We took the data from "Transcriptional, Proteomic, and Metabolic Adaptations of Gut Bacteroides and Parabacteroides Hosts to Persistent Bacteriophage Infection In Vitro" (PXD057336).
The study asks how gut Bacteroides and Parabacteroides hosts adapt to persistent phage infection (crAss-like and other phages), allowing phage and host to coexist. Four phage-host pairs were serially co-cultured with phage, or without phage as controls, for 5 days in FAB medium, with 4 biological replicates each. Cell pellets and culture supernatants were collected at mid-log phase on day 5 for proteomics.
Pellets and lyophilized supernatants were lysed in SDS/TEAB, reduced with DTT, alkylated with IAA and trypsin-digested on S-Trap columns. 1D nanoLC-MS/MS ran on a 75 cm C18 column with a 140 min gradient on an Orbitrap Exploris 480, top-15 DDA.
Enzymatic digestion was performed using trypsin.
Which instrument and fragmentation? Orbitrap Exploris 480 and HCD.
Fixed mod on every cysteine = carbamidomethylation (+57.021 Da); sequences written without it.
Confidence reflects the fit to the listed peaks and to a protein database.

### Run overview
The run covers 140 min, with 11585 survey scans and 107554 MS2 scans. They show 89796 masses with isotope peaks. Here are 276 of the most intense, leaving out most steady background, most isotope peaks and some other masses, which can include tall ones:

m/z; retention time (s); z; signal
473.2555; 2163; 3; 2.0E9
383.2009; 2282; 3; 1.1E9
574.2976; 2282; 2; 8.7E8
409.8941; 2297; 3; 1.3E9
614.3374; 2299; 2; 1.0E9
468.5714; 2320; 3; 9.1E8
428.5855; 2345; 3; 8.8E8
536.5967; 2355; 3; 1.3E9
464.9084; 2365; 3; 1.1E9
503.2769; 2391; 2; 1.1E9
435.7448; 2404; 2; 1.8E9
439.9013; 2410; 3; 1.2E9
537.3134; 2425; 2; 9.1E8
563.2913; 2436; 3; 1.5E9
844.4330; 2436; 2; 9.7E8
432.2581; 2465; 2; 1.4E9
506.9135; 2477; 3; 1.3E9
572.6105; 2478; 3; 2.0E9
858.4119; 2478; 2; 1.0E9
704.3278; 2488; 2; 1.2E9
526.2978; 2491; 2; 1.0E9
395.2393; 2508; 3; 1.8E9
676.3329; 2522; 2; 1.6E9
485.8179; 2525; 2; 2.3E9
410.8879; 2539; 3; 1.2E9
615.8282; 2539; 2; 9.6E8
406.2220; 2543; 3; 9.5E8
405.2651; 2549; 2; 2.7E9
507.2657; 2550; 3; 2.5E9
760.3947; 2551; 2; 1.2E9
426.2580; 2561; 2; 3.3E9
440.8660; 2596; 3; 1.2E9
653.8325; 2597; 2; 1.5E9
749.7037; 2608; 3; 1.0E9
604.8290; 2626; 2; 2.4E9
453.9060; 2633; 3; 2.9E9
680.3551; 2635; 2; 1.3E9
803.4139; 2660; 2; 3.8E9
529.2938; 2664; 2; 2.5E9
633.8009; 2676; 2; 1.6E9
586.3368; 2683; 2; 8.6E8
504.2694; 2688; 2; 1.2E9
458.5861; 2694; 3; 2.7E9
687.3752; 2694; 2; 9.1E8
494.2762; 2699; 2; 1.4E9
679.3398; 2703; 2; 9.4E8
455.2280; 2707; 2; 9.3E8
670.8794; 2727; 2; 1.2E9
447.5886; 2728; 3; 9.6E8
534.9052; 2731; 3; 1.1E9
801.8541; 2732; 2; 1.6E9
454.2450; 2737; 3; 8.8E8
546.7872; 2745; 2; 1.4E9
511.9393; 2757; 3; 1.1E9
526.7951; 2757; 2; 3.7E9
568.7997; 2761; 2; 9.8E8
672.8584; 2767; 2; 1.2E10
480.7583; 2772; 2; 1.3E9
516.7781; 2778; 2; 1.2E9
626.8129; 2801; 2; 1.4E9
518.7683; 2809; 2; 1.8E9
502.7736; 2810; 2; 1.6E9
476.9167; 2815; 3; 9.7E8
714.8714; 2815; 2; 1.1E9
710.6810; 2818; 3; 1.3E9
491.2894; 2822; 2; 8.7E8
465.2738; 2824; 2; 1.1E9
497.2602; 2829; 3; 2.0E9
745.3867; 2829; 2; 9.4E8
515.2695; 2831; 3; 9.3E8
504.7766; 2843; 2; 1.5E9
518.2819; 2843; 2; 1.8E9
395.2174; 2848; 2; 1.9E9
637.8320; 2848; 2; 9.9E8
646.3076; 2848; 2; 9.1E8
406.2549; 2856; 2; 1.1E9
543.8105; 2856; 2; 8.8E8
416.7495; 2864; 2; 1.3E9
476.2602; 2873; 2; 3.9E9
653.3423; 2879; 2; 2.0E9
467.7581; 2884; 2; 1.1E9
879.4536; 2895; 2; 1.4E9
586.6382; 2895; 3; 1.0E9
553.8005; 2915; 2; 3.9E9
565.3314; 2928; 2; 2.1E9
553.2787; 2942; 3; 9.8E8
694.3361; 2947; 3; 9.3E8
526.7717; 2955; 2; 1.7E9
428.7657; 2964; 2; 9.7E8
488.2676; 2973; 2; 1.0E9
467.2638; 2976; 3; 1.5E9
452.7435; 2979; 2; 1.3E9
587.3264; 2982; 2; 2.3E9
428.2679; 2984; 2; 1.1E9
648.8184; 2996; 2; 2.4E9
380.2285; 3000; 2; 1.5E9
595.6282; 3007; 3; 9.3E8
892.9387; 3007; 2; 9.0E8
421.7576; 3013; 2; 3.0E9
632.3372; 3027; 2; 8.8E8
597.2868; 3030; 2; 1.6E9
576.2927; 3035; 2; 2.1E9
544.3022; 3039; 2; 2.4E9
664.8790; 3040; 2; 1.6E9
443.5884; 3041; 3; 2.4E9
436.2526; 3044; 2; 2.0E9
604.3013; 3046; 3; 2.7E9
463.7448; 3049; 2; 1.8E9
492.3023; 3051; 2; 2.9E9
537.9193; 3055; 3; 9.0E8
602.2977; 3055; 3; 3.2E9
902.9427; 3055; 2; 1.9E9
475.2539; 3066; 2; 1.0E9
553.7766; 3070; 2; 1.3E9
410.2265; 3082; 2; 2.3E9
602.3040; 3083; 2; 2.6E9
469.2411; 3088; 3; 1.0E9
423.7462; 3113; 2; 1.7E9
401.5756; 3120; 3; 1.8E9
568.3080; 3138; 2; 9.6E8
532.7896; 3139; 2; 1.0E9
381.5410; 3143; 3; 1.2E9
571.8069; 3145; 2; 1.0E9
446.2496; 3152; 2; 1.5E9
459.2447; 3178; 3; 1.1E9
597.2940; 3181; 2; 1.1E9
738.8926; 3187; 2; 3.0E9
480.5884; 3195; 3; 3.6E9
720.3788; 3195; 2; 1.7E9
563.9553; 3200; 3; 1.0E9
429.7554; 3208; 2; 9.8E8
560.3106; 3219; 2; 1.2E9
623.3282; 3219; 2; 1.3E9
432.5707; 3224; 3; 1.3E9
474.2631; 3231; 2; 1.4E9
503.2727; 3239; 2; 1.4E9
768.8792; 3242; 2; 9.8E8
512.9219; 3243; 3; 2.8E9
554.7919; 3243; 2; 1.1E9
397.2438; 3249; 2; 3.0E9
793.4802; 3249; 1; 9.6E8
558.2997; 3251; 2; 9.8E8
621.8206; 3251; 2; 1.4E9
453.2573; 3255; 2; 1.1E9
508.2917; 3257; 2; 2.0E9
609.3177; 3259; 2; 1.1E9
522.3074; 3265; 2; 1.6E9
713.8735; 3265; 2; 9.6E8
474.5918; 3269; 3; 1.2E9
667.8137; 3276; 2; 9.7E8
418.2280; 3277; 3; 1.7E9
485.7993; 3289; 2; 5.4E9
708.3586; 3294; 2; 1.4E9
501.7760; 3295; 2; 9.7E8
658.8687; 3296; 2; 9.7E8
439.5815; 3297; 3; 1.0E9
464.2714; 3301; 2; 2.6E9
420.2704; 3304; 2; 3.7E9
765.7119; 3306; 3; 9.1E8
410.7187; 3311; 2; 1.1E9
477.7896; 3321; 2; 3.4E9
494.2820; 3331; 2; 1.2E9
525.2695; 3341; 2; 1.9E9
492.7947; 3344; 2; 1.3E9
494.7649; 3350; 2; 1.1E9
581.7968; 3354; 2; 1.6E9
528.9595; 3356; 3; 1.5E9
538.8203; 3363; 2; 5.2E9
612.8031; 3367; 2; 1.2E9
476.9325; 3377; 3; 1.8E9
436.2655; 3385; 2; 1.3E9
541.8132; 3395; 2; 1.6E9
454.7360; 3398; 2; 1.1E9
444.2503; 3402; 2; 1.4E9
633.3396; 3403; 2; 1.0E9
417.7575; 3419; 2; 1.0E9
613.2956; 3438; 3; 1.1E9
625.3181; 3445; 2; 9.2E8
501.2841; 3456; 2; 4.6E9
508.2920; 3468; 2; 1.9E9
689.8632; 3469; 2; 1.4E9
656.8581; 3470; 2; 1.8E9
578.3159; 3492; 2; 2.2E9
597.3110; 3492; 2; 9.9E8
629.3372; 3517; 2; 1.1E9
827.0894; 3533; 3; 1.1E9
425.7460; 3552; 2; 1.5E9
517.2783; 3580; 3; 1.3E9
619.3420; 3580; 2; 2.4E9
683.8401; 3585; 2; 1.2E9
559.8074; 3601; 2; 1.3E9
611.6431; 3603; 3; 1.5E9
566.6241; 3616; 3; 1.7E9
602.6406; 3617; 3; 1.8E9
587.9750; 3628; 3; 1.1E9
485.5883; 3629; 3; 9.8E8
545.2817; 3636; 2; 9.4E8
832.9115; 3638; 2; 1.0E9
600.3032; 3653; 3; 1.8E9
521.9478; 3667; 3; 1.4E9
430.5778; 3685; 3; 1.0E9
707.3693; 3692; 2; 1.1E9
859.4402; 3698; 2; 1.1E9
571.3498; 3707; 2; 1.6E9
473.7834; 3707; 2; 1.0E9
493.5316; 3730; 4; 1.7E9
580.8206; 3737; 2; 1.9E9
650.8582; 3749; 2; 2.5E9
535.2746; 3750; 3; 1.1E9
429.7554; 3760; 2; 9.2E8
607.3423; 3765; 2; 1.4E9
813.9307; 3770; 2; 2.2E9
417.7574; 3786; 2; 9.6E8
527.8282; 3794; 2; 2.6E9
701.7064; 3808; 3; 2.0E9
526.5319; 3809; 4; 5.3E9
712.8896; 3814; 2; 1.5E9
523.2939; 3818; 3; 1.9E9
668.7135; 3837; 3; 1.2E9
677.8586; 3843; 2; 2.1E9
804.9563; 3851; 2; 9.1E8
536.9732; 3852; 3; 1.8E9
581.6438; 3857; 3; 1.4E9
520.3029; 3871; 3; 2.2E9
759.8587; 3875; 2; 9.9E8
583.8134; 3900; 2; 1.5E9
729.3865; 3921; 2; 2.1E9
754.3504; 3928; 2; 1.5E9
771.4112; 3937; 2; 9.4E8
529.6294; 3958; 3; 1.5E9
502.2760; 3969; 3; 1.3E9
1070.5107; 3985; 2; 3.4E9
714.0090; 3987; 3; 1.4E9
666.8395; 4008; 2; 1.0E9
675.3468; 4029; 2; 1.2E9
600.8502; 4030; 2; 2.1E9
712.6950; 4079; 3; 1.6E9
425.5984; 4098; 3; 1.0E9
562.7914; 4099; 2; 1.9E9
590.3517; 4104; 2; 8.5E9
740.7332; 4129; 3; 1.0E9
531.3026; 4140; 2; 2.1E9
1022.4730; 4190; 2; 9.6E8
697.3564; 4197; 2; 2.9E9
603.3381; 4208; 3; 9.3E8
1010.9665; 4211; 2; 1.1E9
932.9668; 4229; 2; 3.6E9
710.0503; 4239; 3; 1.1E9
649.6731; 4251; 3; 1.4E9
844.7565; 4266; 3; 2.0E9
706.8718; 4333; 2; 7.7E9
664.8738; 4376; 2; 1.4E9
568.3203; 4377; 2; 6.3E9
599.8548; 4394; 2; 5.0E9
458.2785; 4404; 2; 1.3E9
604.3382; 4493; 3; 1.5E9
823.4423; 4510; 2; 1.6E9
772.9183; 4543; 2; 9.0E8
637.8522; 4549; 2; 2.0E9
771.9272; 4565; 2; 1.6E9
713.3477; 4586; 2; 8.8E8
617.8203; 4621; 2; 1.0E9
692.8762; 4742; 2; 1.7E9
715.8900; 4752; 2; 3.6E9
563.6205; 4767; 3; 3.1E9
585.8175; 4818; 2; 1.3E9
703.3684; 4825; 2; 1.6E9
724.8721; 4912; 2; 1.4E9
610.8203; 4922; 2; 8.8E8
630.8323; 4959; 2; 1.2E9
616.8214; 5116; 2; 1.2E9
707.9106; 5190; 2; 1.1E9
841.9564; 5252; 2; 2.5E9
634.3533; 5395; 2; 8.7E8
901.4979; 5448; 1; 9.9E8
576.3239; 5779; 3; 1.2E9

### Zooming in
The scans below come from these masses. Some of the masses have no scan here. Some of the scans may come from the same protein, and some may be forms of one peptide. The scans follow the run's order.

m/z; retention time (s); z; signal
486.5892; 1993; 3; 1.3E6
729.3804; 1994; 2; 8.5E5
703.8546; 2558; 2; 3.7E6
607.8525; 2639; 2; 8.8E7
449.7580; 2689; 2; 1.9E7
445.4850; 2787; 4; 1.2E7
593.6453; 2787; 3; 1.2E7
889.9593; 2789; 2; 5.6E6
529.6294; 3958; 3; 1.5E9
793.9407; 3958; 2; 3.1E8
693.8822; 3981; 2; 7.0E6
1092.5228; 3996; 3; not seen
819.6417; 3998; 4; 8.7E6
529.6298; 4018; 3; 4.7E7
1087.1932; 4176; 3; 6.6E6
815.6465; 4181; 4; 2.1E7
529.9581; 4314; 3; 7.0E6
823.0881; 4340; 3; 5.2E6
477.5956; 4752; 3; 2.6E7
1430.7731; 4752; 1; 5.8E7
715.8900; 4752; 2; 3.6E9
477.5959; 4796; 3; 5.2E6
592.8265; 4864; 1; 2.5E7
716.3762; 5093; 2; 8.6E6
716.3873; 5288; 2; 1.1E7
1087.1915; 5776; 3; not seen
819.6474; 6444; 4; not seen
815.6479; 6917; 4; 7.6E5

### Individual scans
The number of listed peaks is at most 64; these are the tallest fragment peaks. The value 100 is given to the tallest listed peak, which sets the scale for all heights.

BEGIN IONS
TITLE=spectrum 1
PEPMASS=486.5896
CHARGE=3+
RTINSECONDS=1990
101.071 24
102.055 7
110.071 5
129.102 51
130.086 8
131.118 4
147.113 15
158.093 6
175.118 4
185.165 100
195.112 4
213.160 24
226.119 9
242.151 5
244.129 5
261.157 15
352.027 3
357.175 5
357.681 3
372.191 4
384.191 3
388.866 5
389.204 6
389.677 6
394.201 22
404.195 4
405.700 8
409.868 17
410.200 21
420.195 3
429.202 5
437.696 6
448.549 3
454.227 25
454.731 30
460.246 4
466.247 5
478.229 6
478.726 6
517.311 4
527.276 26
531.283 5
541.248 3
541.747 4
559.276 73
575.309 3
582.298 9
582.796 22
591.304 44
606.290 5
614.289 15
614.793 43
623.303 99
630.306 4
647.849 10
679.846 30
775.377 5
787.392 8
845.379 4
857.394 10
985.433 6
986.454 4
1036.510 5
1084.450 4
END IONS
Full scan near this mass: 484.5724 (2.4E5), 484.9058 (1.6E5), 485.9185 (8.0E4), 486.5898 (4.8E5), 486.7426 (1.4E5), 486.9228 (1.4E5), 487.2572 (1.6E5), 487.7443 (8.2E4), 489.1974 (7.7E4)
Candidate peptides:
1. VLQGERPM[+15.9949]AAQNK, 95%
Ion assignments: imm(Q) = 101.071, imm(E) = 102.055, y1-18 = 129.102, y1-17 = 130.086, y1 = 147.113, a2 = 185.165, y3(2+) = 195.112, b2 = 213.160, LQ internal = 242.151, y2-17 = 244.129, y2 = 261.157, y3-17 = 372.191, y4 = 460.246, y8(2+) = 466.247, b5 = 527.276, y5 = 531.283, y10(2+) = 559.276, y11-64(2+) = 591.304, y11-18(2+) = 614.289, y11-17(2+) = 614.793, y11(2+) = 623.303, y12-64(2+) = 647.849, y12(2+) = 679.846, y7 = 775.377

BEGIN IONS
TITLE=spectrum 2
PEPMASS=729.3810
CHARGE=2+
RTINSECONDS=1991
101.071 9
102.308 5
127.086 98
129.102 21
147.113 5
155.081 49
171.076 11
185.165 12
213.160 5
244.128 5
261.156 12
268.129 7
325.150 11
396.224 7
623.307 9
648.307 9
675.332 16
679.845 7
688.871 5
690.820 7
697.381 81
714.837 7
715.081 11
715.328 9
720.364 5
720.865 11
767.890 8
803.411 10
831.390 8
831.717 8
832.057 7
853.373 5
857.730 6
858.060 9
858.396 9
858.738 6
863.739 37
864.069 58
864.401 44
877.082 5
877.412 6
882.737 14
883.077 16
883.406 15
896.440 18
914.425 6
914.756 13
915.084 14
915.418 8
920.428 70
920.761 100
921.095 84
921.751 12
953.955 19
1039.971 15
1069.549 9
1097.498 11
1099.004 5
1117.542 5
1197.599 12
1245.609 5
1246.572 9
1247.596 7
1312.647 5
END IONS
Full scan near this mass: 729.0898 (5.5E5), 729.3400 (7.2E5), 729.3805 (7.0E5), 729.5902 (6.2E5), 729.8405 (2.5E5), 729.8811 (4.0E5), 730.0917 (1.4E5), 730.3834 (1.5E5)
Same neutral mass as scan 1, at another charge and at about the same time. The peaks in common include that scan's b2, y1, y2, y11(2+) and y12(2+).
Candidate peptides:
1. VLQGERPM[+15.9949]AAQNK, 70%
Ion assignments: imm(Q) = 101.071, y1-18 = 129.102, y1 = 147.113, a2 = 185.165, b2 = 213.160, y2-17 = 244.128, y2 = 261.156, y11(2+) = 623.307, y12(2+) = 679.845, precursor-64(2+) = 697.381, precursor-17(2+) = 720.865, b10 = 1069.549, y10 = 1117.542, b11 = 1197.599, y11 = 1245.609

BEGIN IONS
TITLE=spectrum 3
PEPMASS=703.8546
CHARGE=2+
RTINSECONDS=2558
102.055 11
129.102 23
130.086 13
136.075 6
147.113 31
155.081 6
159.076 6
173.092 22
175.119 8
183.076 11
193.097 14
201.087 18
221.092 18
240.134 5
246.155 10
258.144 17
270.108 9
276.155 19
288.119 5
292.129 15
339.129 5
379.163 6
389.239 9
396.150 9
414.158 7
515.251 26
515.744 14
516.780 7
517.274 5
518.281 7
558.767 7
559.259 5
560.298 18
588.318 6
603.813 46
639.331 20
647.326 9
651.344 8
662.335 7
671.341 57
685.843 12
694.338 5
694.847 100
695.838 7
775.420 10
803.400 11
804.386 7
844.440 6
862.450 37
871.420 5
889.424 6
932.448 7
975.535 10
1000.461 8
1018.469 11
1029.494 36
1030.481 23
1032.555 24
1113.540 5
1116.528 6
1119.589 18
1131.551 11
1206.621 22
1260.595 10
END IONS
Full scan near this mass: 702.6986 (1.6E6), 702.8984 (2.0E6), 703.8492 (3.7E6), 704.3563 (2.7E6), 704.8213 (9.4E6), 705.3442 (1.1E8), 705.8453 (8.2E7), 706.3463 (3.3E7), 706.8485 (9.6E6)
Candidate peptides:
1. EASSGLSKEEIEK, 99%
Ion assignments: a1 = 102.055, y1-18 = 129.102, y1-17 = 130.086, y1 = 147.113, AS internal = 159.076, a2 = 173.092, b2-18 = 183.076, b2 = 201.087, y2-18 = 258.144, b3-18 = 270.108, y2 = 276.155, b3 = 288.119, y3 = 389.239, b5-18 = 414.158, y9(2+) = 516.780, y4 = 518.281, y10(2+) = 560.298, y11(2+) = 603.813, y12(2+) = 639.331, y5 = 647.326, precursor-18(2+) = 694.847, y6 = 775.420, y7-18 = 844.440, y7 = 862.450, b9-18 = 871.420, b9 = 889.424, y8 = 975.535, b10-18 = 1000.461, b10 = 1018.469, y9 = 1032.555, b11-18 = 1113.540, y10 = 1119.589, b11 = 1131.551, y11 = 1206.621, b12 = 1260.595

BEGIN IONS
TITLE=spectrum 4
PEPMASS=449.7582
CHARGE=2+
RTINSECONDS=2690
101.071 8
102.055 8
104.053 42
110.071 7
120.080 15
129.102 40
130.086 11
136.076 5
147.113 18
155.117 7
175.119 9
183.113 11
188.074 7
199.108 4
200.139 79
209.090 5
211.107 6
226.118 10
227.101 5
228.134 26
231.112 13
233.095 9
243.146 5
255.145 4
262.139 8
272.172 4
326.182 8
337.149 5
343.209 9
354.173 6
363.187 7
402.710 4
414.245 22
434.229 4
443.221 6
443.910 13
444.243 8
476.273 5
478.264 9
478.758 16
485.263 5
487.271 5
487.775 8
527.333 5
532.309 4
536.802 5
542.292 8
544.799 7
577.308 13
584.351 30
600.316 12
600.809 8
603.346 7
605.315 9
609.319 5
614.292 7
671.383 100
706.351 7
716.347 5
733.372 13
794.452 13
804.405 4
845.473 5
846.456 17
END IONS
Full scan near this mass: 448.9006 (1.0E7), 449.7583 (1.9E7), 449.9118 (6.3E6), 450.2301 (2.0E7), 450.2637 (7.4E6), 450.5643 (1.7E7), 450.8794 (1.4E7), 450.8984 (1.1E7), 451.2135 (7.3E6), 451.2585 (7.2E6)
Candidate peptides:
1. NLSGIAPAR, 98%
Ion assignments: y1 = 175.119, a2 = 200.139, b2-17 = 211.107, b2 = 228.134, y3-17 = 326.182, y3 = 343.209, b4-18 = 354.173, y4 = 414.245, y5 = 527.333, y6 = 584.351, y7 = 671.383

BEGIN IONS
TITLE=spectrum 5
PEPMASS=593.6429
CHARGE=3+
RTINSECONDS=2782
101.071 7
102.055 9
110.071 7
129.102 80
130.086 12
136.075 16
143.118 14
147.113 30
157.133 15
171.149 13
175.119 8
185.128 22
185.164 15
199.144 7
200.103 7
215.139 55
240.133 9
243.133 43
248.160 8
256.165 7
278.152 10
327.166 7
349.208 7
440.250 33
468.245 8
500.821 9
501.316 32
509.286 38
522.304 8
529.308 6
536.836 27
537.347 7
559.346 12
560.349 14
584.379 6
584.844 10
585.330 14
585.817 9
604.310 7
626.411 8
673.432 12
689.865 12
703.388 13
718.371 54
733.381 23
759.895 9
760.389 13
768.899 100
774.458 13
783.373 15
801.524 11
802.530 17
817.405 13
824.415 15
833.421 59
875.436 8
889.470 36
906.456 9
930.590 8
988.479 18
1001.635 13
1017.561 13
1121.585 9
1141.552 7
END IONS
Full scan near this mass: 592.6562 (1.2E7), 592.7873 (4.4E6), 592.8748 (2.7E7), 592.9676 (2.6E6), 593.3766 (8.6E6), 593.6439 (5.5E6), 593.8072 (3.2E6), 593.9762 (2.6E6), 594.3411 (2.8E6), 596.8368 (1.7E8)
Candidate peptides:
1. IEASSGLSKEEIEKMK, 99%
Ion assignments: imm(E) = 102.055, y1-18 = 129.102, y1-17 = 130.086, y1 = 147.113, a2 = 215.139, b2 = 243.133, y2 = 278.152, y12(2+) = 689.865, y13(2+) = 733.381, y14-18(2+) = 759.895, y6-17 = 760.389, y14(2+) = 768.899, y15-18(2+) = 824.415, y15(2+) = 833.421, y7 = 906.456, y9 = 1121.585

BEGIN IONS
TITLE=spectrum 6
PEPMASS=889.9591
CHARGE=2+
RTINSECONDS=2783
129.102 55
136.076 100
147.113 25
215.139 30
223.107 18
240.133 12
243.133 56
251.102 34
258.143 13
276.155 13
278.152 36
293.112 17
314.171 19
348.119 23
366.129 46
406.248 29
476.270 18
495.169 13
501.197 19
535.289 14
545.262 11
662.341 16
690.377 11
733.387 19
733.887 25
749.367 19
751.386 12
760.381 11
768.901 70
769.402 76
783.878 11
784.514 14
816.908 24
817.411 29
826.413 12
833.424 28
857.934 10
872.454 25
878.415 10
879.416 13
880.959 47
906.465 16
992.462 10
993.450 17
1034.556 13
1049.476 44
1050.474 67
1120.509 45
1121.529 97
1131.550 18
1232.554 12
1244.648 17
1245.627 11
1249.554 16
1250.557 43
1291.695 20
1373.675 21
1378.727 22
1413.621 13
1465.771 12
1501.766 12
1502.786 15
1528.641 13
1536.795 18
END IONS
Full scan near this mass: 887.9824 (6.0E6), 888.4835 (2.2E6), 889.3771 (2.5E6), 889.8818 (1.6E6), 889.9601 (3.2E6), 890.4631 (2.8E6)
The same neutral mass as scan 5, in a different charge state and at about the same time. The peaks in common include that scan's b2, y1, y2, y7, y13(2+), y14(2+) and y15(2+).
Candidate peptides:
1. IEASSGLSKEEIEKMK, 99%
Ion assignments: y1-18 = 129.102, y1 = 147.113, a2 = 215.139, SGL-18 internal = 240.133, b2 = 243.133, SGL internal = 258.143, y2 = 278.152, b3 = 314.171, y3 = 406.248, y4 = 535.289, b6 = 545.262, y13(2+) = 733.387, y13(2+) isotope = 733.887, b14(2+) = 751.386, y6-17 = 760.381, y14(2+) = 768.901, y14(2+) isotope = 769.402, b15(2+) = 816.908, b15(2+) isotope = 817.411, y15(2+) = 833.424, precursor-18(2+) = 880.959, y7 = 906.465, y8 = 1034.556, b11 = 1131.550, b12 = 1244.648, y11 = 1291.695, b13 = 1373.675, y12 = 1378.727, y13 = 1465.771, b14 = 1501.766, y14 = 1536.795
Likely also present: YSDYEAGNESGESLEK/2 at m/z 889.37, with b2 = 251.102, y2 = 276.155, b3 = 366.129, y4 = 476.270, y7 = 749.367, y8 = 878.415, y10 = 1049.476, y11 = 1120.509, y12 = 1249.554

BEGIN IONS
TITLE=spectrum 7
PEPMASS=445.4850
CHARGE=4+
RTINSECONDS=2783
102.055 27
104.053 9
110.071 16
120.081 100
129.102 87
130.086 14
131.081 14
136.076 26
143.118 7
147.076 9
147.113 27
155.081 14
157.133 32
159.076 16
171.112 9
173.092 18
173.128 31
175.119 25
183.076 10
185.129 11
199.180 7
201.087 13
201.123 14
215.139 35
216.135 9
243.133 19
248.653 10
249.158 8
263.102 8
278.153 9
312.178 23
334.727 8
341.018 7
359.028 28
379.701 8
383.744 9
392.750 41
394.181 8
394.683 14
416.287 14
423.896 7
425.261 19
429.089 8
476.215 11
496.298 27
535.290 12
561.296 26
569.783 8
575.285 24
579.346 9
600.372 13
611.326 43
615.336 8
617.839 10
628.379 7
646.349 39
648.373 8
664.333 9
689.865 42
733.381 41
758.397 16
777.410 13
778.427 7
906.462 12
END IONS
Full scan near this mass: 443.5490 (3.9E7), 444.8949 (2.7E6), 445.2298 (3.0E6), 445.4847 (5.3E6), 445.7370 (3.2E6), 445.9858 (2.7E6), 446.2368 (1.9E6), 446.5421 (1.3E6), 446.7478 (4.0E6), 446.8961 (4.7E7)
The same neutral mass as scan 5, in a different charge state and at about the same time. Recurring here: that scan's b2, y1, y2, y7, y12(2+) and y13(2+).
Candidate peptides:
1. IEASSGLSKEEIEKMK, 99%
Ion assignments: imm(E) = 102.055, imm(M) = 104.053, y1-18 = 129.102, y1-17 = 130.086, y1 = 147.113, a2 = 215.139, b2 = 243.133, y2 = 278.153, y4 = 535.290, y9(2+) = 561.296, y10(2+) = 617.839, y11(2+) = 646.349, y5 = 648.373, y12(2+) = 689.865, y13(2+) = 733.381, y6 = 777.410, y7 = 906.462
Likely also present: M[+15.9949]KAEVFDALHR/3 at m/z 444.89, with y1 = 175.119, y2 = 312.178, y3 = 425.261, b4 = 476.215, y4 = 496.298, b5 = 575.285, y5 = 611.326, y6 = 758.397

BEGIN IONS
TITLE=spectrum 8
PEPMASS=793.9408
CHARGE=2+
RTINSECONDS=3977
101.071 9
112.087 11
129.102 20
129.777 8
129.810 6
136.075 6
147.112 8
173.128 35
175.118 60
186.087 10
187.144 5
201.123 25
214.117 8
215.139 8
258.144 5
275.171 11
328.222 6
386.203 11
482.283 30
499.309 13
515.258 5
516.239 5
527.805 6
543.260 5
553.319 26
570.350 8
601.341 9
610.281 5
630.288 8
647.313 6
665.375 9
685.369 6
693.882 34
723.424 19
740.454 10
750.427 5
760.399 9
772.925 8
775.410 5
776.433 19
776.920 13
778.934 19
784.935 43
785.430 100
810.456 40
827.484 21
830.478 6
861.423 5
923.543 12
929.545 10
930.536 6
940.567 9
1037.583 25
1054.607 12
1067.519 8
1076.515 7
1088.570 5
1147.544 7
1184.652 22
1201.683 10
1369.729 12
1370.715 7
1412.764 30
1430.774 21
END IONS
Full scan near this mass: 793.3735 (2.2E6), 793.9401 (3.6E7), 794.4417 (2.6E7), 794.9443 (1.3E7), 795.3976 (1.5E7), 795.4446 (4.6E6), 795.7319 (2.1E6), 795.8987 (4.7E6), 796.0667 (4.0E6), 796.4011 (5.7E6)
Candidate peptides:
1. SIGQFNLSGIAPARR, 99%
Ion assignments: imm(Q) = 101.071, imm(R-17) = 112.087, a2 = 173.128, y1 = 175.118, GQ internal = 186.087, b2 = 201.123, b3 = 258.144, b4 = 386.203, y4-17 = 482.283, y4 = 499.309, b5-18 = 515.258, b5-17 = 516.239, y10(2+) = 527.805, y5-17 = 553.319, y5 = 570.350, y11(2+) = 601.341, b6-17 = 630.288, b6 = 647.313, y12(2+) = 665.375, y13-17(2+) = 685.369, y13(2+) = 693.882, y7-17 = 723.424, y7 = 740.454, y14(2+) = 750.427, b7 = 760.399, precursor-18(2+) = 784.935, precursor-17(2+) = 785.430, y8-17 = 810.456, y8 = 827.484, y9-17 = 923.543, y9 = 940.567, y10-17 = 1037.583, y10 = 1054.607, b11 = 1088.570, y11-17 = 1184.652, y11 = 1201.683, y13-17 = 1369.729, b14 = 1412.764

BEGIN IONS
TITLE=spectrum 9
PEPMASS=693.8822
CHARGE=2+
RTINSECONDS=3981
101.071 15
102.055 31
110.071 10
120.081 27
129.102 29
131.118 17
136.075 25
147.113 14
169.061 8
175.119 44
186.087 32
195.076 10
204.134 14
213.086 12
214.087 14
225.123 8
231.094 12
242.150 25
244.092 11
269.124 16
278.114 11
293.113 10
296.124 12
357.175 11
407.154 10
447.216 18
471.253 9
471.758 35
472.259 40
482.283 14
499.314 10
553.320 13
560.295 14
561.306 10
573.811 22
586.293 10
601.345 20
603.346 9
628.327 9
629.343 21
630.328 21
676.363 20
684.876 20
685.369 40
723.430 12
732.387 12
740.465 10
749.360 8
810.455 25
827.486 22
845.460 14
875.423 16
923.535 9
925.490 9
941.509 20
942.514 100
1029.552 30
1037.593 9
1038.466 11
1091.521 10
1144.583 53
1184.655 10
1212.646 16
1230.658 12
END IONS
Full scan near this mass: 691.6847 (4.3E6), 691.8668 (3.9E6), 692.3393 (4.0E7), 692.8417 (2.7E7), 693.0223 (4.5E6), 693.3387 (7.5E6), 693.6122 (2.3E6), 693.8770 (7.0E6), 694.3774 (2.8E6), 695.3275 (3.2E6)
Compared with scan 8, the neutral mass is about 200.12 Da lighter. Shared peaks include scan 8's y1, y4, y7, y8 and y11(2+). Shifted by that mass: that scan's b4 to 186.087 (b2 here), b14 to 1212.646 (b12 here).
Candidate peptides:
1. GQFNLSGIAPARR, 90%
Ion assignments: imm(Q) = 101.071, imm(F) = 120.081, b2-17 = 169.061, y1 = 175.119, b2 = 186.087, GIA internal = 242.150, y4-17 = 482.283, y4 = 499.314, y5-17 = 553.320, y11(2+) = 601.345, precursor-18(2+) = 684.876, precursor-17(2+) = 685.369, y7-17 = 723.430, y7 = 740.465, y8-17 = 810.455, y8 = 827.486, y9-17 = 923.535, y10-17 = 1037.593, y11-17 = 1184.655, b12 = 1212.646

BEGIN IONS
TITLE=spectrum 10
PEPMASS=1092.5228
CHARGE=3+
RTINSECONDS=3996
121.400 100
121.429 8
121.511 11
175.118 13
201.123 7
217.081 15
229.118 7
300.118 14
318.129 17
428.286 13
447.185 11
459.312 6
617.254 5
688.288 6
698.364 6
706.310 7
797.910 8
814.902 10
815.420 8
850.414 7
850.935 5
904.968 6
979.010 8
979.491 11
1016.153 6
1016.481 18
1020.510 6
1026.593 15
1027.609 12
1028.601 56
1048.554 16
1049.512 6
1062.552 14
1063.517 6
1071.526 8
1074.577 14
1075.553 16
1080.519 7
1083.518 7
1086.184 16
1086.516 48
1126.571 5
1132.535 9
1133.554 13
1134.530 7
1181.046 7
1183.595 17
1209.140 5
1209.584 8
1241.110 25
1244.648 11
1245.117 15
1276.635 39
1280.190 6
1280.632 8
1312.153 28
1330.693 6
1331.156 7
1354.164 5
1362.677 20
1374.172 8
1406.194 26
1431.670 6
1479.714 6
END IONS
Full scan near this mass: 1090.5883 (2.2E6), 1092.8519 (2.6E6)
Candidate peptides:
1. SETFSTAADNQSEVTIHVLQGERPM[+15.9949]AAQNK, 90%
Ion assignments: b2 = 217.081, b3-18 = 300.118, b3 = 318.129, b4-18 = 447.185, b7-18 = 706.310, y14(2+) = 797.910, y16(2+) = 904.968, y19(2+) = 1062.552, y29(3+) = 1063.517, precursor-18(3+) = 1086.516, y20(2+) = 1126.571, y21(2+) = 1183.595, y22(2+) = 1241.110, y23(2+) = 1276.635, y24(2+) = 1312.153, y25-17(2+) = 1354.164, y25(2+) = 1362.677, y26(2+) = 1406.194, y27(2+) = 1479.714

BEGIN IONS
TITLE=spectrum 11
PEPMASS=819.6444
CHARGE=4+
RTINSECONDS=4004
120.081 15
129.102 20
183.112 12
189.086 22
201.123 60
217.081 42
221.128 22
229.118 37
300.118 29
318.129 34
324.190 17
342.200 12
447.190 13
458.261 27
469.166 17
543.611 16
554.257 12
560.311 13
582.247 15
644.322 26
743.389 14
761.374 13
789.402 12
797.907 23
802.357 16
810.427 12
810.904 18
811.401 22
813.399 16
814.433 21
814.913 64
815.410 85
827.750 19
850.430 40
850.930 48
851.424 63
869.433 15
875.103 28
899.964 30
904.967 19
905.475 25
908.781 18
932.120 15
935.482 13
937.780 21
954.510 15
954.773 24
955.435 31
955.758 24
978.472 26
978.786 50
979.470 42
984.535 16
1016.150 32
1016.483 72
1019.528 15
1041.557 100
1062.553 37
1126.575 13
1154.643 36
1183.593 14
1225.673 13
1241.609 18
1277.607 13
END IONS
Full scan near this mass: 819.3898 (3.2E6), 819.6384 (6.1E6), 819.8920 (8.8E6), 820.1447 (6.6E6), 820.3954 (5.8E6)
The same neutral mass as scan 10, in a different charge state and at about the same time. Shared peaks include scan 10's b2, b3, y14(2+), y16(2+), y19(2+), y20(2+) and y21(2+).
Candidate peptides:
1. SETFSTAADNQSEVTIHVLQGERPM[+15.9949]AAQNK, 90%
Ion assignments: imm(F) = 120.081, y1-18 = 129.102, a2 = 189.086, b2 = 217.081, b3-18 = 300.118, b3 = 318.129, b4-18 = 447.190, y21(3+) = 789.402, y14(2+) = 797.907, y22(3+) = 827.750, y23(3+) = 851.424, y24(3+) = 875.103, y16(2+) = 904.967, y16(2+) isotope = 905.475, y25(3+) = 908.781, y26(3+) = 937.780, y17(2+) = 954.510, y19(2+) = 1062.553, y20(2+) = 1126.575, y21(2+) = 1183.593

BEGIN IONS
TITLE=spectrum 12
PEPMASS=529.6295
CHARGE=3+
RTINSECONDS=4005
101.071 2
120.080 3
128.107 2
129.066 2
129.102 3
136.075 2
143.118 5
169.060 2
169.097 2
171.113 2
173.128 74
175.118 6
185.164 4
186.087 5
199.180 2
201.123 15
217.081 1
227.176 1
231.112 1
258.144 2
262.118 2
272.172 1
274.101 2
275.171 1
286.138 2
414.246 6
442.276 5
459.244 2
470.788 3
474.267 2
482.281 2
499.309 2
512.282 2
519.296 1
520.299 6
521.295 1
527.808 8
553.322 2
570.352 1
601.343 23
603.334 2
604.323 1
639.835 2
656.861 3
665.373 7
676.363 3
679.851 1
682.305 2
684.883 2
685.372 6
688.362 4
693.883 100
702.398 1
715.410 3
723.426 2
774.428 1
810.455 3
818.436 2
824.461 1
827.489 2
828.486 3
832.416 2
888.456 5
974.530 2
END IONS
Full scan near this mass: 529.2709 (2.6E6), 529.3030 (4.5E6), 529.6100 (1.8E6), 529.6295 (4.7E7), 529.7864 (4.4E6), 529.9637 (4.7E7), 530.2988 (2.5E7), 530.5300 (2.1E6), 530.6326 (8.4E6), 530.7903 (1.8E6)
The same neutral mass as scan 8, in a different charge state and at about the same time. The peaks in common include scan 8's y1, y4, y5, y8, y10(2+), y11(2+), y12(2+) and y13(2+).
Candidate peptides:
1. SIGQFNLSGIAPARR, 99%
Ion assignments: imm(Q) = 101.071, imm(F) = 120.080, IG-28 internal = 143.118, AP internal = 169.097, IG internal = 171.113, a2 = 173.128, y1 = 175.118, GQ internal = 186.087, b2 = 201.123, b3 = 258.144, FN internal = 262.118, y8(2+) = 414.246, y9(2+) = 470.788, y4-17 = 482.281, y4 = 499.309, y10-17(2+) = 519.296, y10(2+) = 527.808, y5-17 = 553.322, y5 = 570.352, y11(2+) = 601.343, y12-17(2+) = 656.861, y12(2+) = 665.373, y13-18(2+) = 684.883, y13-17(2+) = 685.372, y13(2+) = 693.883, y7-17 = 723.426, y8-17 = 810.455, y8 = 827.489

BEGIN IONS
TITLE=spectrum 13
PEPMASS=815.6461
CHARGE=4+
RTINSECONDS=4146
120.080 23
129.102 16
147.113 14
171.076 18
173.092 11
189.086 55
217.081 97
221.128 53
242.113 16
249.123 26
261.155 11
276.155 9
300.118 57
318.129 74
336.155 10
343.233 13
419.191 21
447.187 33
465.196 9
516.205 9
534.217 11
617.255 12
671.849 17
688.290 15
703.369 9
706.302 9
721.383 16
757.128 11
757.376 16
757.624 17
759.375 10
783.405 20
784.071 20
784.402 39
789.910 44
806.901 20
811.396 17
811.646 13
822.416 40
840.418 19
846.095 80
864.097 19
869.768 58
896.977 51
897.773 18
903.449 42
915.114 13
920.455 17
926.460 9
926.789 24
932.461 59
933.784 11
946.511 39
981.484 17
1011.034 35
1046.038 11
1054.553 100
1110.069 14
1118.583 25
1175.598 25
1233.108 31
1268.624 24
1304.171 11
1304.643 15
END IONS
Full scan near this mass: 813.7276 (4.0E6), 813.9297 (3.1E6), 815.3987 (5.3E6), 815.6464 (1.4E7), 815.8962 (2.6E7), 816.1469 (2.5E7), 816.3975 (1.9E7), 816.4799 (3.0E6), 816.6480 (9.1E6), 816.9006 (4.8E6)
Against scan 10, this peptide measures about 15.99 Da lighter. Recurring here: scan 10's b2 and b3. Shifted by that mass, divided by the ion's charge: scan 10's y14(2+) to 789.910, y16(2+) to 896.977, y19(2+) to 1054.553, y20(2+) to 1118.583, y21(2+) to 1175.598.
Candidate peptides:
1. SETFSTAADNQSEVTIHVLQGERPMAAQNK, 99%
Ion assignments: imm(F) = 120.080, y1-18 = 129.102, y1 = 147.113, TA internal = 173.092, a2 = 189.086, b2 = 217.081, TF-28 internal = 221.128, TF internal = 249.123, y2 = 261.155, b3-18 = 300.118, b3 = 318.129, TFS internal = 336.155, b4-18 = 447.187, b4 = 465.196, b5-18 = 534.217, y12(2+) = 671.849, y19(3+) = 703.369, b7-18 = 706.302, y13(2+) = 721.383, y7 = 759.375, y21(3+) = 784.071, y21(3+) isotope = 784.402, y14(2+) = 789.910, precursor-17(4+) = 811.396, precursor-17(4+) isotope = 811.646, y22(3+) = 822.416, y23(3+) = 846.095, y24(3+) = 869.768, y16(2+) = 896.977, y25(3+) = 903.449, y26(3+) = 932.461, y17(2+) = 946.511, y27(3+) = 981.484, y18(2+) = 1011.034, y19-17(2+) = 1046.038, y19(2+) = 1054.553, y20-17(2+) = 1110.069, y20(2+) = 1118.583, y21(2+) = 1175.598, y22(2+) = 1233.108, y23(2+) = 1268.624

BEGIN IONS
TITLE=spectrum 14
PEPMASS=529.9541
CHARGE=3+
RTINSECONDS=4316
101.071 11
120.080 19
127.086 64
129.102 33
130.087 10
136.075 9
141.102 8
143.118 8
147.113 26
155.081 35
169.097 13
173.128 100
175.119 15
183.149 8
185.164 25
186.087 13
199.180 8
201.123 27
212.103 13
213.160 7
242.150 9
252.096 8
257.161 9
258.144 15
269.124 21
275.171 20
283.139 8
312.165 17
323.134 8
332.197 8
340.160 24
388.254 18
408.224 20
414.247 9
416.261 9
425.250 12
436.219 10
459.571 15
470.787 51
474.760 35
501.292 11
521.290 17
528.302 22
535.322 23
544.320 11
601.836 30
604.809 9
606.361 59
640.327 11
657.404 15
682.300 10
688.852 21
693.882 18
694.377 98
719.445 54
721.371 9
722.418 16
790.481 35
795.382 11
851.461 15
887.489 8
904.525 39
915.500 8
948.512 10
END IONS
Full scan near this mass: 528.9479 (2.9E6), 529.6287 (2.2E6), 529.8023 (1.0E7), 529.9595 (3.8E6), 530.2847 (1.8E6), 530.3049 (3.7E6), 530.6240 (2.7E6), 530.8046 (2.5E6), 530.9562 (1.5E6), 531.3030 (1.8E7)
Relative to scan 8, this peptide measures about 0.97 Da heavier. Recurring here: scan 8's b2, b3 and y1. Shifted by that mass, divided by the ion's charge: that scan's y10(2+) to 528.302, y11(2+) to 601.836, y13(2+) to 694.377.
Candidate peptides:
1. SIGQFN[+0.9840]LSGIAPARR, 99%
Ion assignments: imm(Q) = 101.071, imm(F) = 120.080, a2 = 173.128, y1 = 175.119, b2 = 201.123, GIA internal = 242.150, b3 = 258.144, y8(2+) = 414.247, y9(2+) = 470.787, y10(2+) = 528.302, y11(2+) = 601.836, y13(2+) = 694.377

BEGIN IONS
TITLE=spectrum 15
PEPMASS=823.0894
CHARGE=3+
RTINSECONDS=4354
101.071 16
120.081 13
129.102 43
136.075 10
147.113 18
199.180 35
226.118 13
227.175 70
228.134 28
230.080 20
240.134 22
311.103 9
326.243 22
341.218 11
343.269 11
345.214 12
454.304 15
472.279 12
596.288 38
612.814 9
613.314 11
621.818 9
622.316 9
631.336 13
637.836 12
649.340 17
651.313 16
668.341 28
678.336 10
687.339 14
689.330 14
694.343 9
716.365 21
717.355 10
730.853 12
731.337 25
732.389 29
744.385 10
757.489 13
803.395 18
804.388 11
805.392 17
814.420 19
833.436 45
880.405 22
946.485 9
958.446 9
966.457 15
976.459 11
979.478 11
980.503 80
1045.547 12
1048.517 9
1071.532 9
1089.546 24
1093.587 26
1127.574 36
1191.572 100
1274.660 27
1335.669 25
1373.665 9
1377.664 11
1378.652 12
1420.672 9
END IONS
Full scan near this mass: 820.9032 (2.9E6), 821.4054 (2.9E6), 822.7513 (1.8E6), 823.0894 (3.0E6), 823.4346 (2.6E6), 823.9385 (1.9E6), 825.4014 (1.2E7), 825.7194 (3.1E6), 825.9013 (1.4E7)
Candidate peptides:
1. EKIDKLNQADSMIFTTENQLK with an M+1 precursor, 90%
Ion assignments: imm(Q) = 101.071, imm(F) = 120.081, y1-18 = 129.102, y1 = 147.113, b2-18 = 240.134, y10(2+) = 612.814, y10(2+) isotope = 613.314, b11(2+) = 621.818, b11(2+) isotope = 622.316, y5 = 631.336, b12-18(2+) = 678.336, b12(2+) = 687.339, y6 = 732.389, y14-18(2+) = 804.388, y7 = 833.436, y8 = 980.503, y18(2+) = 1048.517, y9 = 1093.587, b12 = 1373.665

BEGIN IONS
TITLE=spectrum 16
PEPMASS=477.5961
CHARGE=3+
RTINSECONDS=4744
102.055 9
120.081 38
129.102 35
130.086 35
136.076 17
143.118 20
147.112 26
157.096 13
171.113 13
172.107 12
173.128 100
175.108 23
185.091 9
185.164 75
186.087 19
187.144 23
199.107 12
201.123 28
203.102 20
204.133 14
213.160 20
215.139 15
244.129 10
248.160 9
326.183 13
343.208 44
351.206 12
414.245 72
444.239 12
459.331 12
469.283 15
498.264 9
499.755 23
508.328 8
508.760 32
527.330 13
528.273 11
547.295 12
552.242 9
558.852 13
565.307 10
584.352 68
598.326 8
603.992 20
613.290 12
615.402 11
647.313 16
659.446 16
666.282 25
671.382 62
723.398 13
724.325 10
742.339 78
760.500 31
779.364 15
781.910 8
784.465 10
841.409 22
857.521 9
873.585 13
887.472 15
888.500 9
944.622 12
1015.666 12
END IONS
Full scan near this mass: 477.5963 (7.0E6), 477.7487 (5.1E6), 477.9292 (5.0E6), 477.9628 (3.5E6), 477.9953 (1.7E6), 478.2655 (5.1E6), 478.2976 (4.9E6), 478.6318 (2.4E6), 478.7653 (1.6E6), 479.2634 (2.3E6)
Compared with scan 12, this peptide measures about 156.10 Da lighter. Shared peaks include scan 12's b2. Moved by the same mass: that scan's y4 to 343.208 (y3 here), y5 to 414.245 (y4 here), y8 to 671.382 (y7 here).
Candidate peptides:
1. SIGQFNLSGIAPAR, 99%
Ion assignments: imm(F) = 120.081, y3(2+) = 172.107, a2 = 173.128, b2 = 201.123, y3-17 = 326.183, y3 = 343.208, y4 = 414.245, y5 = 527.330, y6 = 584.352, b6 = 647.313, y7 = 671.382, y8 = 784.465
Likely also present: DHGLENLIEGELRPGMK/4 at m/z 477.75, with y1 = 147.112, b5 = 552.242, b6 = 666.282, b7 = 779.364, y8 = 887.472

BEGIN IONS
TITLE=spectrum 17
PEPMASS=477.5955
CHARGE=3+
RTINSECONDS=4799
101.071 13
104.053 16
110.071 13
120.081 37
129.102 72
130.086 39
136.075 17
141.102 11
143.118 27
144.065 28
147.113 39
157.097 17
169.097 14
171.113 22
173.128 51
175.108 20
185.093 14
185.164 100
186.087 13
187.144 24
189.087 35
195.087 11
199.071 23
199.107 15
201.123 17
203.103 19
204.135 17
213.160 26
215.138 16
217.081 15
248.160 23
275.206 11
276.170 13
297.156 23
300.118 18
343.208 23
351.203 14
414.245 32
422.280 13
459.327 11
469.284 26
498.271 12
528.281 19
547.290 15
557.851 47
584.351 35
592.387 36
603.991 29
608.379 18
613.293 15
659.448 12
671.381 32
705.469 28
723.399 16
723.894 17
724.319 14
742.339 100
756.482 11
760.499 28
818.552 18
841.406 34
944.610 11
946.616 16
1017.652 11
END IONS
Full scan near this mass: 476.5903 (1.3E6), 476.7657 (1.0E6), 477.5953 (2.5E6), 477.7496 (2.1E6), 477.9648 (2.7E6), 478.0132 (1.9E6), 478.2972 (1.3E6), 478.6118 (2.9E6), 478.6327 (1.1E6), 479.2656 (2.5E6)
The same precursor as scan 16. Recurring here: that scan's b2, y3, y4, y6 and y7.
Candidate peptides:
1. SIGQFNLSGIAPAR, 90%
Ion assignments: imm(Q) = 101.071, imm(F) = 120.081, a2 = 173.128, b2 = 201.123, y3 = 343.208, y4 = 414.245, y6 = 584.351, y7 = 671.381

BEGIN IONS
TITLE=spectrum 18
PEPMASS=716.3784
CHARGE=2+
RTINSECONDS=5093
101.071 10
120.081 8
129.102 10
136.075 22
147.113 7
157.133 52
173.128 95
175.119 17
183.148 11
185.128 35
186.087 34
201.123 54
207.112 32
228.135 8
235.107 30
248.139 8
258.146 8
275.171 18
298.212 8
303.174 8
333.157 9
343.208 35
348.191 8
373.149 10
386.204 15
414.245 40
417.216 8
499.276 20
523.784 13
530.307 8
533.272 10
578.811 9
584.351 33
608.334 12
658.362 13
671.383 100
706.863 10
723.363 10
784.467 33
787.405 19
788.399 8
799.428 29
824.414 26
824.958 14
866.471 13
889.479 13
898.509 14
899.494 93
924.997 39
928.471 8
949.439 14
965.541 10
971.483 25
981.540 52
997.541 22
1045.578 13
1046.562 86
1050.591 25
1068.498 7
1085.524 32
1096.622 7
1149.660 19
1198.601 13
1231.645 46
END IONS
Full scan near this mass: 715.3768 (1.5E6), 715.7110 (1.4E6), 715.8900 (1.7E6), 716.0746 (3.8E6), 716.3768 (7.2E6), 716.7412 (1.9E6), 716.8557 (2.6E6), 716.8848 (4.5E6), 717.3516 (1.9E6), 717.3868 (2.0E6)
Compared with scan 16, this peptide measures about 0.98 Da heavier. Shared peaks include that scan's b2, y3, y4, y6, y7 and y8.
Candidate peptides:
1. SIGQFN[+0.9840]LSGIAPAR, 99%
Ion assignments: imm(Q) = 101.071, imm(F) = 120.081, IA-28 internal = 157.133, a2 = 173.128, y1 = 175.119, IA internal = 185.128, GQ internal = 186.087, b2 = 201.123, b3 = 258.146, GQF internal = 333.157, y3 = 343.208, b4 = 386.204, y4 = 414.245, y10(2+) = 523.784, b5 = 533.272, y11-18(2+) = 578.811, y6 = 584.351, y7 = 671.383, y8 = 784.467, y9 = 899.494, y10 = 1046.562, y12 = 1231.645

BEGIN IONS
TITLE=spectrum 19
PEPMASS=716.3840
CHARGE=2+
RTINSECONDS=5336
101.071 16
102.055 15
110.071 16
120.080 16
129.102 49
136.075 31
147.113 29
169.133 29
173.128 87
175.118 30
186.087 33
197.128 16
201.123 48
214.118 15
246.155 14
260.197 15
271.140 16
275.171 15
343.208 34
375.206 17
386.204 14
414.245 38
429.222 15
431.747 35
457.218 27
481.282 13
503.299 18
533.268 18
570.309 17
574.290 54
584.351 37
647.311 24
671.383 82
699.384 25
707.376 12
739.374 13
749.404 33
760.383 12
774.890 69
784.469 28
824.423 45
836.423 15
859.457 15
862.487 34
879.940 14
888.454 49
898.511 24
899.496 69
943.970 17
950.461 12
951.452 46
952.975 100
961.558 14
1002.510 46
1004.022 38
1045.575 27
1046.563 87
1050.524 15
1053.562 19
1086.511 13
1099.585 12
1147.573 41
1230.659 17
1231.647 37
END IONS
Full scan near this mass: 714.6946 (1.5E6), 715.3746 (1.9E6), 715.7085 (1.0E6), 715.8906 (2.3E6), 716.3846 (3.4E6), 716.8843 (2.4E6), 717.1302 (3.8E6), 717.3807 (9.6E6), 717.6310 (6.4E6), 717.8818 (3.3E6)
The same precursor as scan 18, but 4 min later. Shared peaks include scan 18's y3, y4, y6, y7, y8, y9, y10 and y12.
Candidate peptides:
1. SIGQFN[+0.9840]LSGIAPAR, 95%
Ion assignments: imm(Q) = 101.071, imm(F) = 120.080, a2 = 173.128, y1 = 175.118, b2 = 201.123, y2 = 246.155, y3 = 343.208, b4 = 386.204, y4 = 414.245, b5 = 533.268, y6 = 584.351, y7 = 671.383, precursor-18(2+) = 707.376, y8 = 784.469, y9 = 899.496, y10 = 1046.563, y12 = 1231.647

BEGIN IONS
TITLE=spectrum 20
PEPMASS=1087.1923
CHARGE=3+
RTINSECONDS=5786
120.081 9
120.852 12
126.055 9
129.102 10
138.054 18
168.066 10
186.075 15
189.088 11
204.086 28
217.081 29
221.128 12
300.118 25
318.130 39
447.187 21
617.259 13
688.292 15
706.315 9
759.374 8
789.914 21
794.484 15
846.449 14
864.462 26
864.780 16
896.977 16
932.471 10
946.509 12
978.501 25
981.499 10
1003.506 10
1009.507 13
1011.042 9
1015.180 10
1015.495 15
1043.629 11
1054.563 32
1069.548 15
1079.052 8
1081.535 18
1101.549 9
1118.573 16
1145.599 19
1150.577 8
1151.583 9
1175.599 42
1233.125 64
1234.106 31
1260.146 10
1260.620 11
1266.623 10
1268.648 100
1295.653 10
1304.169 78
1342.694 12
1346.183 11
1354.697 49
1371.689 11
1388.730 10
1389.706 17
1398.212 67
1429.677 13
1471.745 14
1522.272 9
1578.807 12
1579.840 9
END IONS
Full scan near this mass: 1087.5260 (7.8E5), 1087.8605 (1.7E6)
The same neutral mass as scan 13, at another charge, but 27 min later. Shared peaks include scan 13's y16(2+), y17(2+), y18(2+), y19(2+), y20(2+), y21(2+), y22(2+) and y23(2+).
Candidate peptides:
1. SETFSTAADNQSEVTIHVLQGERPMAAQNK, 99%
Ion assignments: imm(F) = 120.081, y1-18 = 129.102, a2 = 189.088, b2 = 217.081, b3-18 = 300.118, b3 = 318.130, b4-18 = 447.187, b7-18 = 706.315, y7 = 759.374, y14(2+) = 789.914, y15(2+) = 846.449, y16(2+) = 896.977, y17(2+) = 946.509, y18(2+) = 1011.042, y19(2+) = 1054.563, precursor-17(3+) = 1081.535, y10 = 1101.549, y20(2+) = 1118.573, y21(2+) = 1175.599, y22(2+) = 1233.125, y23(2+) = 1268.648, y24-17(2+) = 1295.653, y24(2+) = 1304.169, y12 = 1342.694, y25-17(2+) = 1346.183, y25(2+) = 1354.697, y26(2+) = 1398.212, y27(2+) = 1471.745, y28(2+) = 1522.272, y14 = 1578.807

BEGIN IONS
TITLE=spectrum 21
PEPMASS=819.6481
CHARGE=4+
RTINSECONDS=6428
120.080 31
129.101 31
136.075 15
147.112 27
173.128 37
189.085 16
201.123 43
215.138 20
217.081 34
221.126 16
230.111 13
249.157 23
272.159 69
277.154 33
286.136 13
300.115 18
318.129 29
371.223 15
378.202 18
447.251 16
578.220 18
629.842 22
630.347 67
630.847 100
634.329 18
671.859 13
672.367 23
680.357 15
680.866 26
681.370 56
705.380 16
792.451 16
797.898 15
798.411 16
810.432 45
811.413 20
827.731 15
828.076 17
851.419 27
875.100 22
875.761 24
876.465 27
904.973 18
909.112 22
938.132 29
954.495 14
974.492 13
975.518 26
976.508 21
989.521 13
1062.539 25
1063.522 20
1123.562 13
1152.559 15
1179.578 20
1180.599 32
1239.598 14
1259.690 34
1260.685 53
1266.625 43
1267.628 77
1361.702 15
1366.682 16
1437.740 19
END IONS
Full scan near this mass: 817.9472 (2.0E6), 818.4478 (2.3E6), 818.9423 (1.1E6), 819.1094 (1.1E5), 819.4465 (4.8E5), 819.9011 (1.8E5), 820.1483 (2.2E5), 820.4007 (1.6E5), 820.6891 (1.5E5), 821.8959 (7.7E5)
Candidate peptides:
1. SETFSTAADNQSEVTIHVLQGERPM[+15.9949]AAQNK, 35%
Ion assignments: imm(F) = 120.080, y1-18 = 129.101, y1 = 147.112, a2 = 189.085, b2 = 217.081, b3-18 = 300.115, b3 = 318.129, y14(2+) = 797.898, y22(3+) = 827.731, y23(3+) = 851.419, y24(3+) = 875.100, y16(2+) = 904.973, y17(2+) = 954.495, y19(2+) = 1062.539, y29(3+) = 1063.522, y23-18(2+) = 1267.628

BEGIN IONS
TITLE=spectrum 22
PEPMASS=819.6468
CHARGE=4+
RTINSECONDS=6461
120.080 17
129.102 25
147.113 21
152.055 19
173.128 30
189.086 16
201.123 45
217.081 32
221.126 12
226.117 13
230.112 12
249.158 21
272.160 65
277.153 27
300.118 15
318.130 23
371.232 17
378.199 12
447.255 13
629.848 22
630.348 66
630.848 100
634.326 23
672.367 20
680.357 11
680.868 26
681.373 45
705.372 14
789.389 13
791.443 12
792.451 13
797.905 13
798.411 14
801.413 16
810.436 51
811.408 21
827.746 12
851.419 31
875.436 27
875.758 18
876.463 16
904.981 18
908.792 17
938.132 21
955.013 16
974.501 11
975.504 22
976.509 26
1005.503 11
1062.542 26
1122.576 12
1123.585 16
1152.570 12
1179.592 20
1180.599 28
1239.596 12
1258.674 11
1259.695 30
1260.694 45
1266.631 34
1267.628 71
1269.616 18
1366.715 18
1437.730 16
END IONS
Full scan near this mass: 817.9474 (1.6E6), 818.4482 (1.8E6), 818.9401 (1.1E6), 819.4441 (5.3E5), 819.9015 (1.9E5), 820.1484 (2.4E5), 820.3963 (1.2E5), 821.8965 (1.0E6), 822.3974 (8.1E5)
The same precursor as scan 11, but 41 min later. Recurring here: scan 11's b3, y14(2+), y16(2+), y19(2+), y21(3+), y22(3+), y23(3+) and y25(3+).
Candidate peptides:
1. SETFSTAADNQSEVTIHVLQGERPM[+15.9949]AAQNK, 90%
Ion assignments: imm(F) = 120.080, y1-18 = 129.102, y1 = 147.113, a2 = 189.086, b2 = 217.081, b3-18 = 300.118, b3 = 318.130, y21(3+) = 789.389, y14(2+) = 797.905, y14(2+) isotope = 798.411, y22(3+) = 827.746, y23(3+) = 851.419, y16(2+) = 904.981, y25(3+) = 908.792, y19(2+) = 1062.542, y23-18(2+) = 1267.628

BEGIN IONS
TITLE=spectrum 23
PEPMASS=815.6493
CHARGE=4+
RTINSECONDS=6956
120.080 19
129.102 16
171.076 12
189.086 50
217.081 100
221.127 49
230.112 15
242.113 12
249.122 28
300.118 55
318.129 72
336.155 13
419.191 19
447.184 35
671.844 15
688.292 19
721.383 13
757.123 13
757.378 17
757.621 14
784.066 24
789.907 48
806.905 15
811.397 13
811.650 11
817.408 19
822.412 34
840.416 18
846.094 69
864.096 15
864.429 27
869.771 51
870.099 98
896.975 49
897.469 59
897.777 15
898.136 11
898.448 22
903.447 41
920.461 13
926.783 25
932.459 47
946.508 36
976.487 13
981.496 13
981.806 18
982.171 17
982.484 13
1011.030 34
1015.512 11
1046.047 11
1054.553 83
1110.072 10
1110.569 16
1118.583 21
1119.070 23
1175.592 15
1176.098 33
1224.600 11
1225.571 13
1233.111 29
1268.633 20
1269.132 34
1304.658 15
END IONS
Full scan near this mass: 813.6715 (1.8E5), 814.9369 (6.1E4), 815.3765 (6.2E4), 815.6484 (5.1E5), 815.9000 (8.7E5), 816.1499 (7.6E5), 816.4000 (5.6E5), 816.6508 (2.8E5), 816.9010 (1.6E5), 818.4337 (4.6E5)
The same precursor as scan 13, but 47 min later. Recurring here: that scan's y22(2+), y22(3+), y23(2+), y23(3+), y24(3+), y25(3+), y26(3+) and y27(3+).
Candidate peptides:
1. SETFSTAADNQSEVTIHVLQGERPMAAQNK, 99%
Ion assignments: imm(F) = 120.080, y1-18 = 129.102, a2 = 189.086, b2 = 217.081, TF-28 internal = 221.127, TF internal = 249.122, b3-18 = 300.118, b3 = 318.129, TFS internal = 336.155, b4-18 = 447.184, y12(2+) = 671.844, y13(2+) = 721.383, y21(3+) = 784.066, y14(2+) = 789.907, precursor-17(4+) = 811.397, precursor-17(4+) isotope = 811.650, y22(3+) = 822.412, y23(3+) = 846.094, y24(3+) = 869.771, y24(3+) isotope = 870.099, y16(2+) = 896.975, y16(2+) isotope = 897.469, y8-17 = 898.448, y25(3+) = 903.447, y26(3+) = 932.459, y17(2+) = 946.508, y27(3+) = 981.496, y18(2+) = 1011.030, y19-17(2+) = 1046.047, y19(2+) = 1054.553, y20-17(2+) = 1110.072, y20-17(2+) isotope = 1110.569, y20(2+) = 1118.583, y21(2+) = 1175.592, y21(2+) isotope = 1176.098, y22-17(2+) = 1224.600, y22(2+) = 1233.111, y23(2+) = 1268.633, y23(2+) isotope = 1269.132

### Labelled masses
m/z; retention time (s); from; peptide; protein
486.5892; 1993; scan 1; VLQGERPM[+15.9949]AAQNK; dnaK
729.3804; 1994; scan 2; VLQGERPM[+15.9949]AAQNK (uncertain); dnaK, if the peptide is right
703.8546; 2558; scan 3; EASSGLSKEEIEK; dnaK
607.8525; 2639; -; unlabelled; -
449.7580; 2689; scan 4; NLSGIAPAR; dnaK
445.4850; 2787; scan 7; IEASSGLSKEEIEKMK; dnaK
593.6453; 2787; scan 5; IEASSGLSKEEIEKMK; dnaK
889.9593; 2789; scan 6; IEASSGLSKEEIEKMK; dnaK
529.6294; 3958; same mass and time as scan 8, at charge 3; SIGQFNLSGIAPARR; dnaK
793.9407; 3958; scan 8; SIGQFNLSGIAPARR; dnaK
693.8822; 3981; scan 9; GQFNLSGIAPARR; dnaK
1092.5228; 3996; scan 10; SETFSTAADNQSEVTIHVLQGERPM[+15.9949]AAQNK; dnaK
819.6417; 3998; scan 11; SETFSTAADNQSEVTIHVLQGERPM[+15.9949]AAQNK; dnaK
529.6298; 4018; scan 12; SIGQFNLSGIAPARR; dnaK
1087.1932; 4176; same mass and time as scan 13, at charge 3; SETFSTAADNQSEVTIHVLQGERPMAAQNK; dnaK
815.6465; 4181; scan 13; SETFSTAADNQSEVTIHVLQGERPMAAQNK; dnaK
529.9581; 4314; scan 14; SIGQFN[+0.9840]LSGIAPARR; dnaK
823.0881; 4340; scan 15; EKIDKLNQADSMIFTTENQLK with an M+1 precursor; dnaK
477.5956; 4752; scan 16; SIGQFNLSGIAPAR; dnaK
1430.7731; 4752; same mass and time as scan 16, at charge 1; SIGQFNLSGIAPAR; dnaK
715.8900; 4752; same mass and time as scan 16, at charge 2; SIGQFNLSGIAPAR; dnaK
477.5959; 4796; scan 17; SIGQFNLSGIAPAR; dnaK
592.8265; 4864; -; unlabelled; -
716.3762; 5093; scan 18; SIGQFN[+0.9840]LSGIAPAR; dnaK
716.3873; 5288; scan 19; SIGQFN[+0.9840]LSGIAPAR; dnaK
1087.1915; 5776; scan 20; SETFSTAADNQSEVTIHVLQGERPMAAQNK; dnaK
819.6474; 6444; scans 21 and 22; SETFSTAADNQSEVTIHVLQGERPM[+15.9949]AAQNK; dnaK
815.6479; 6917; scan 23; SETFSTAADNQSEVTIHVLQGERPMAAQNK; dnaK

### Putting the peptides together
- Scans 1, 3, 4, 5, 6, 7, 8, 9, 10, 11, 12, 13, 14, 15, 16, 17, 18, 19, 20, 22 and 23: 9 peptides of Chaperone protein DnaK (dnaK, A0A6N2W131, Bacteroides intestinalis). These scans cover residues 417-461, 495-510 and 525-545 of its 639 residues. Scans 2 and 21 may belong here too.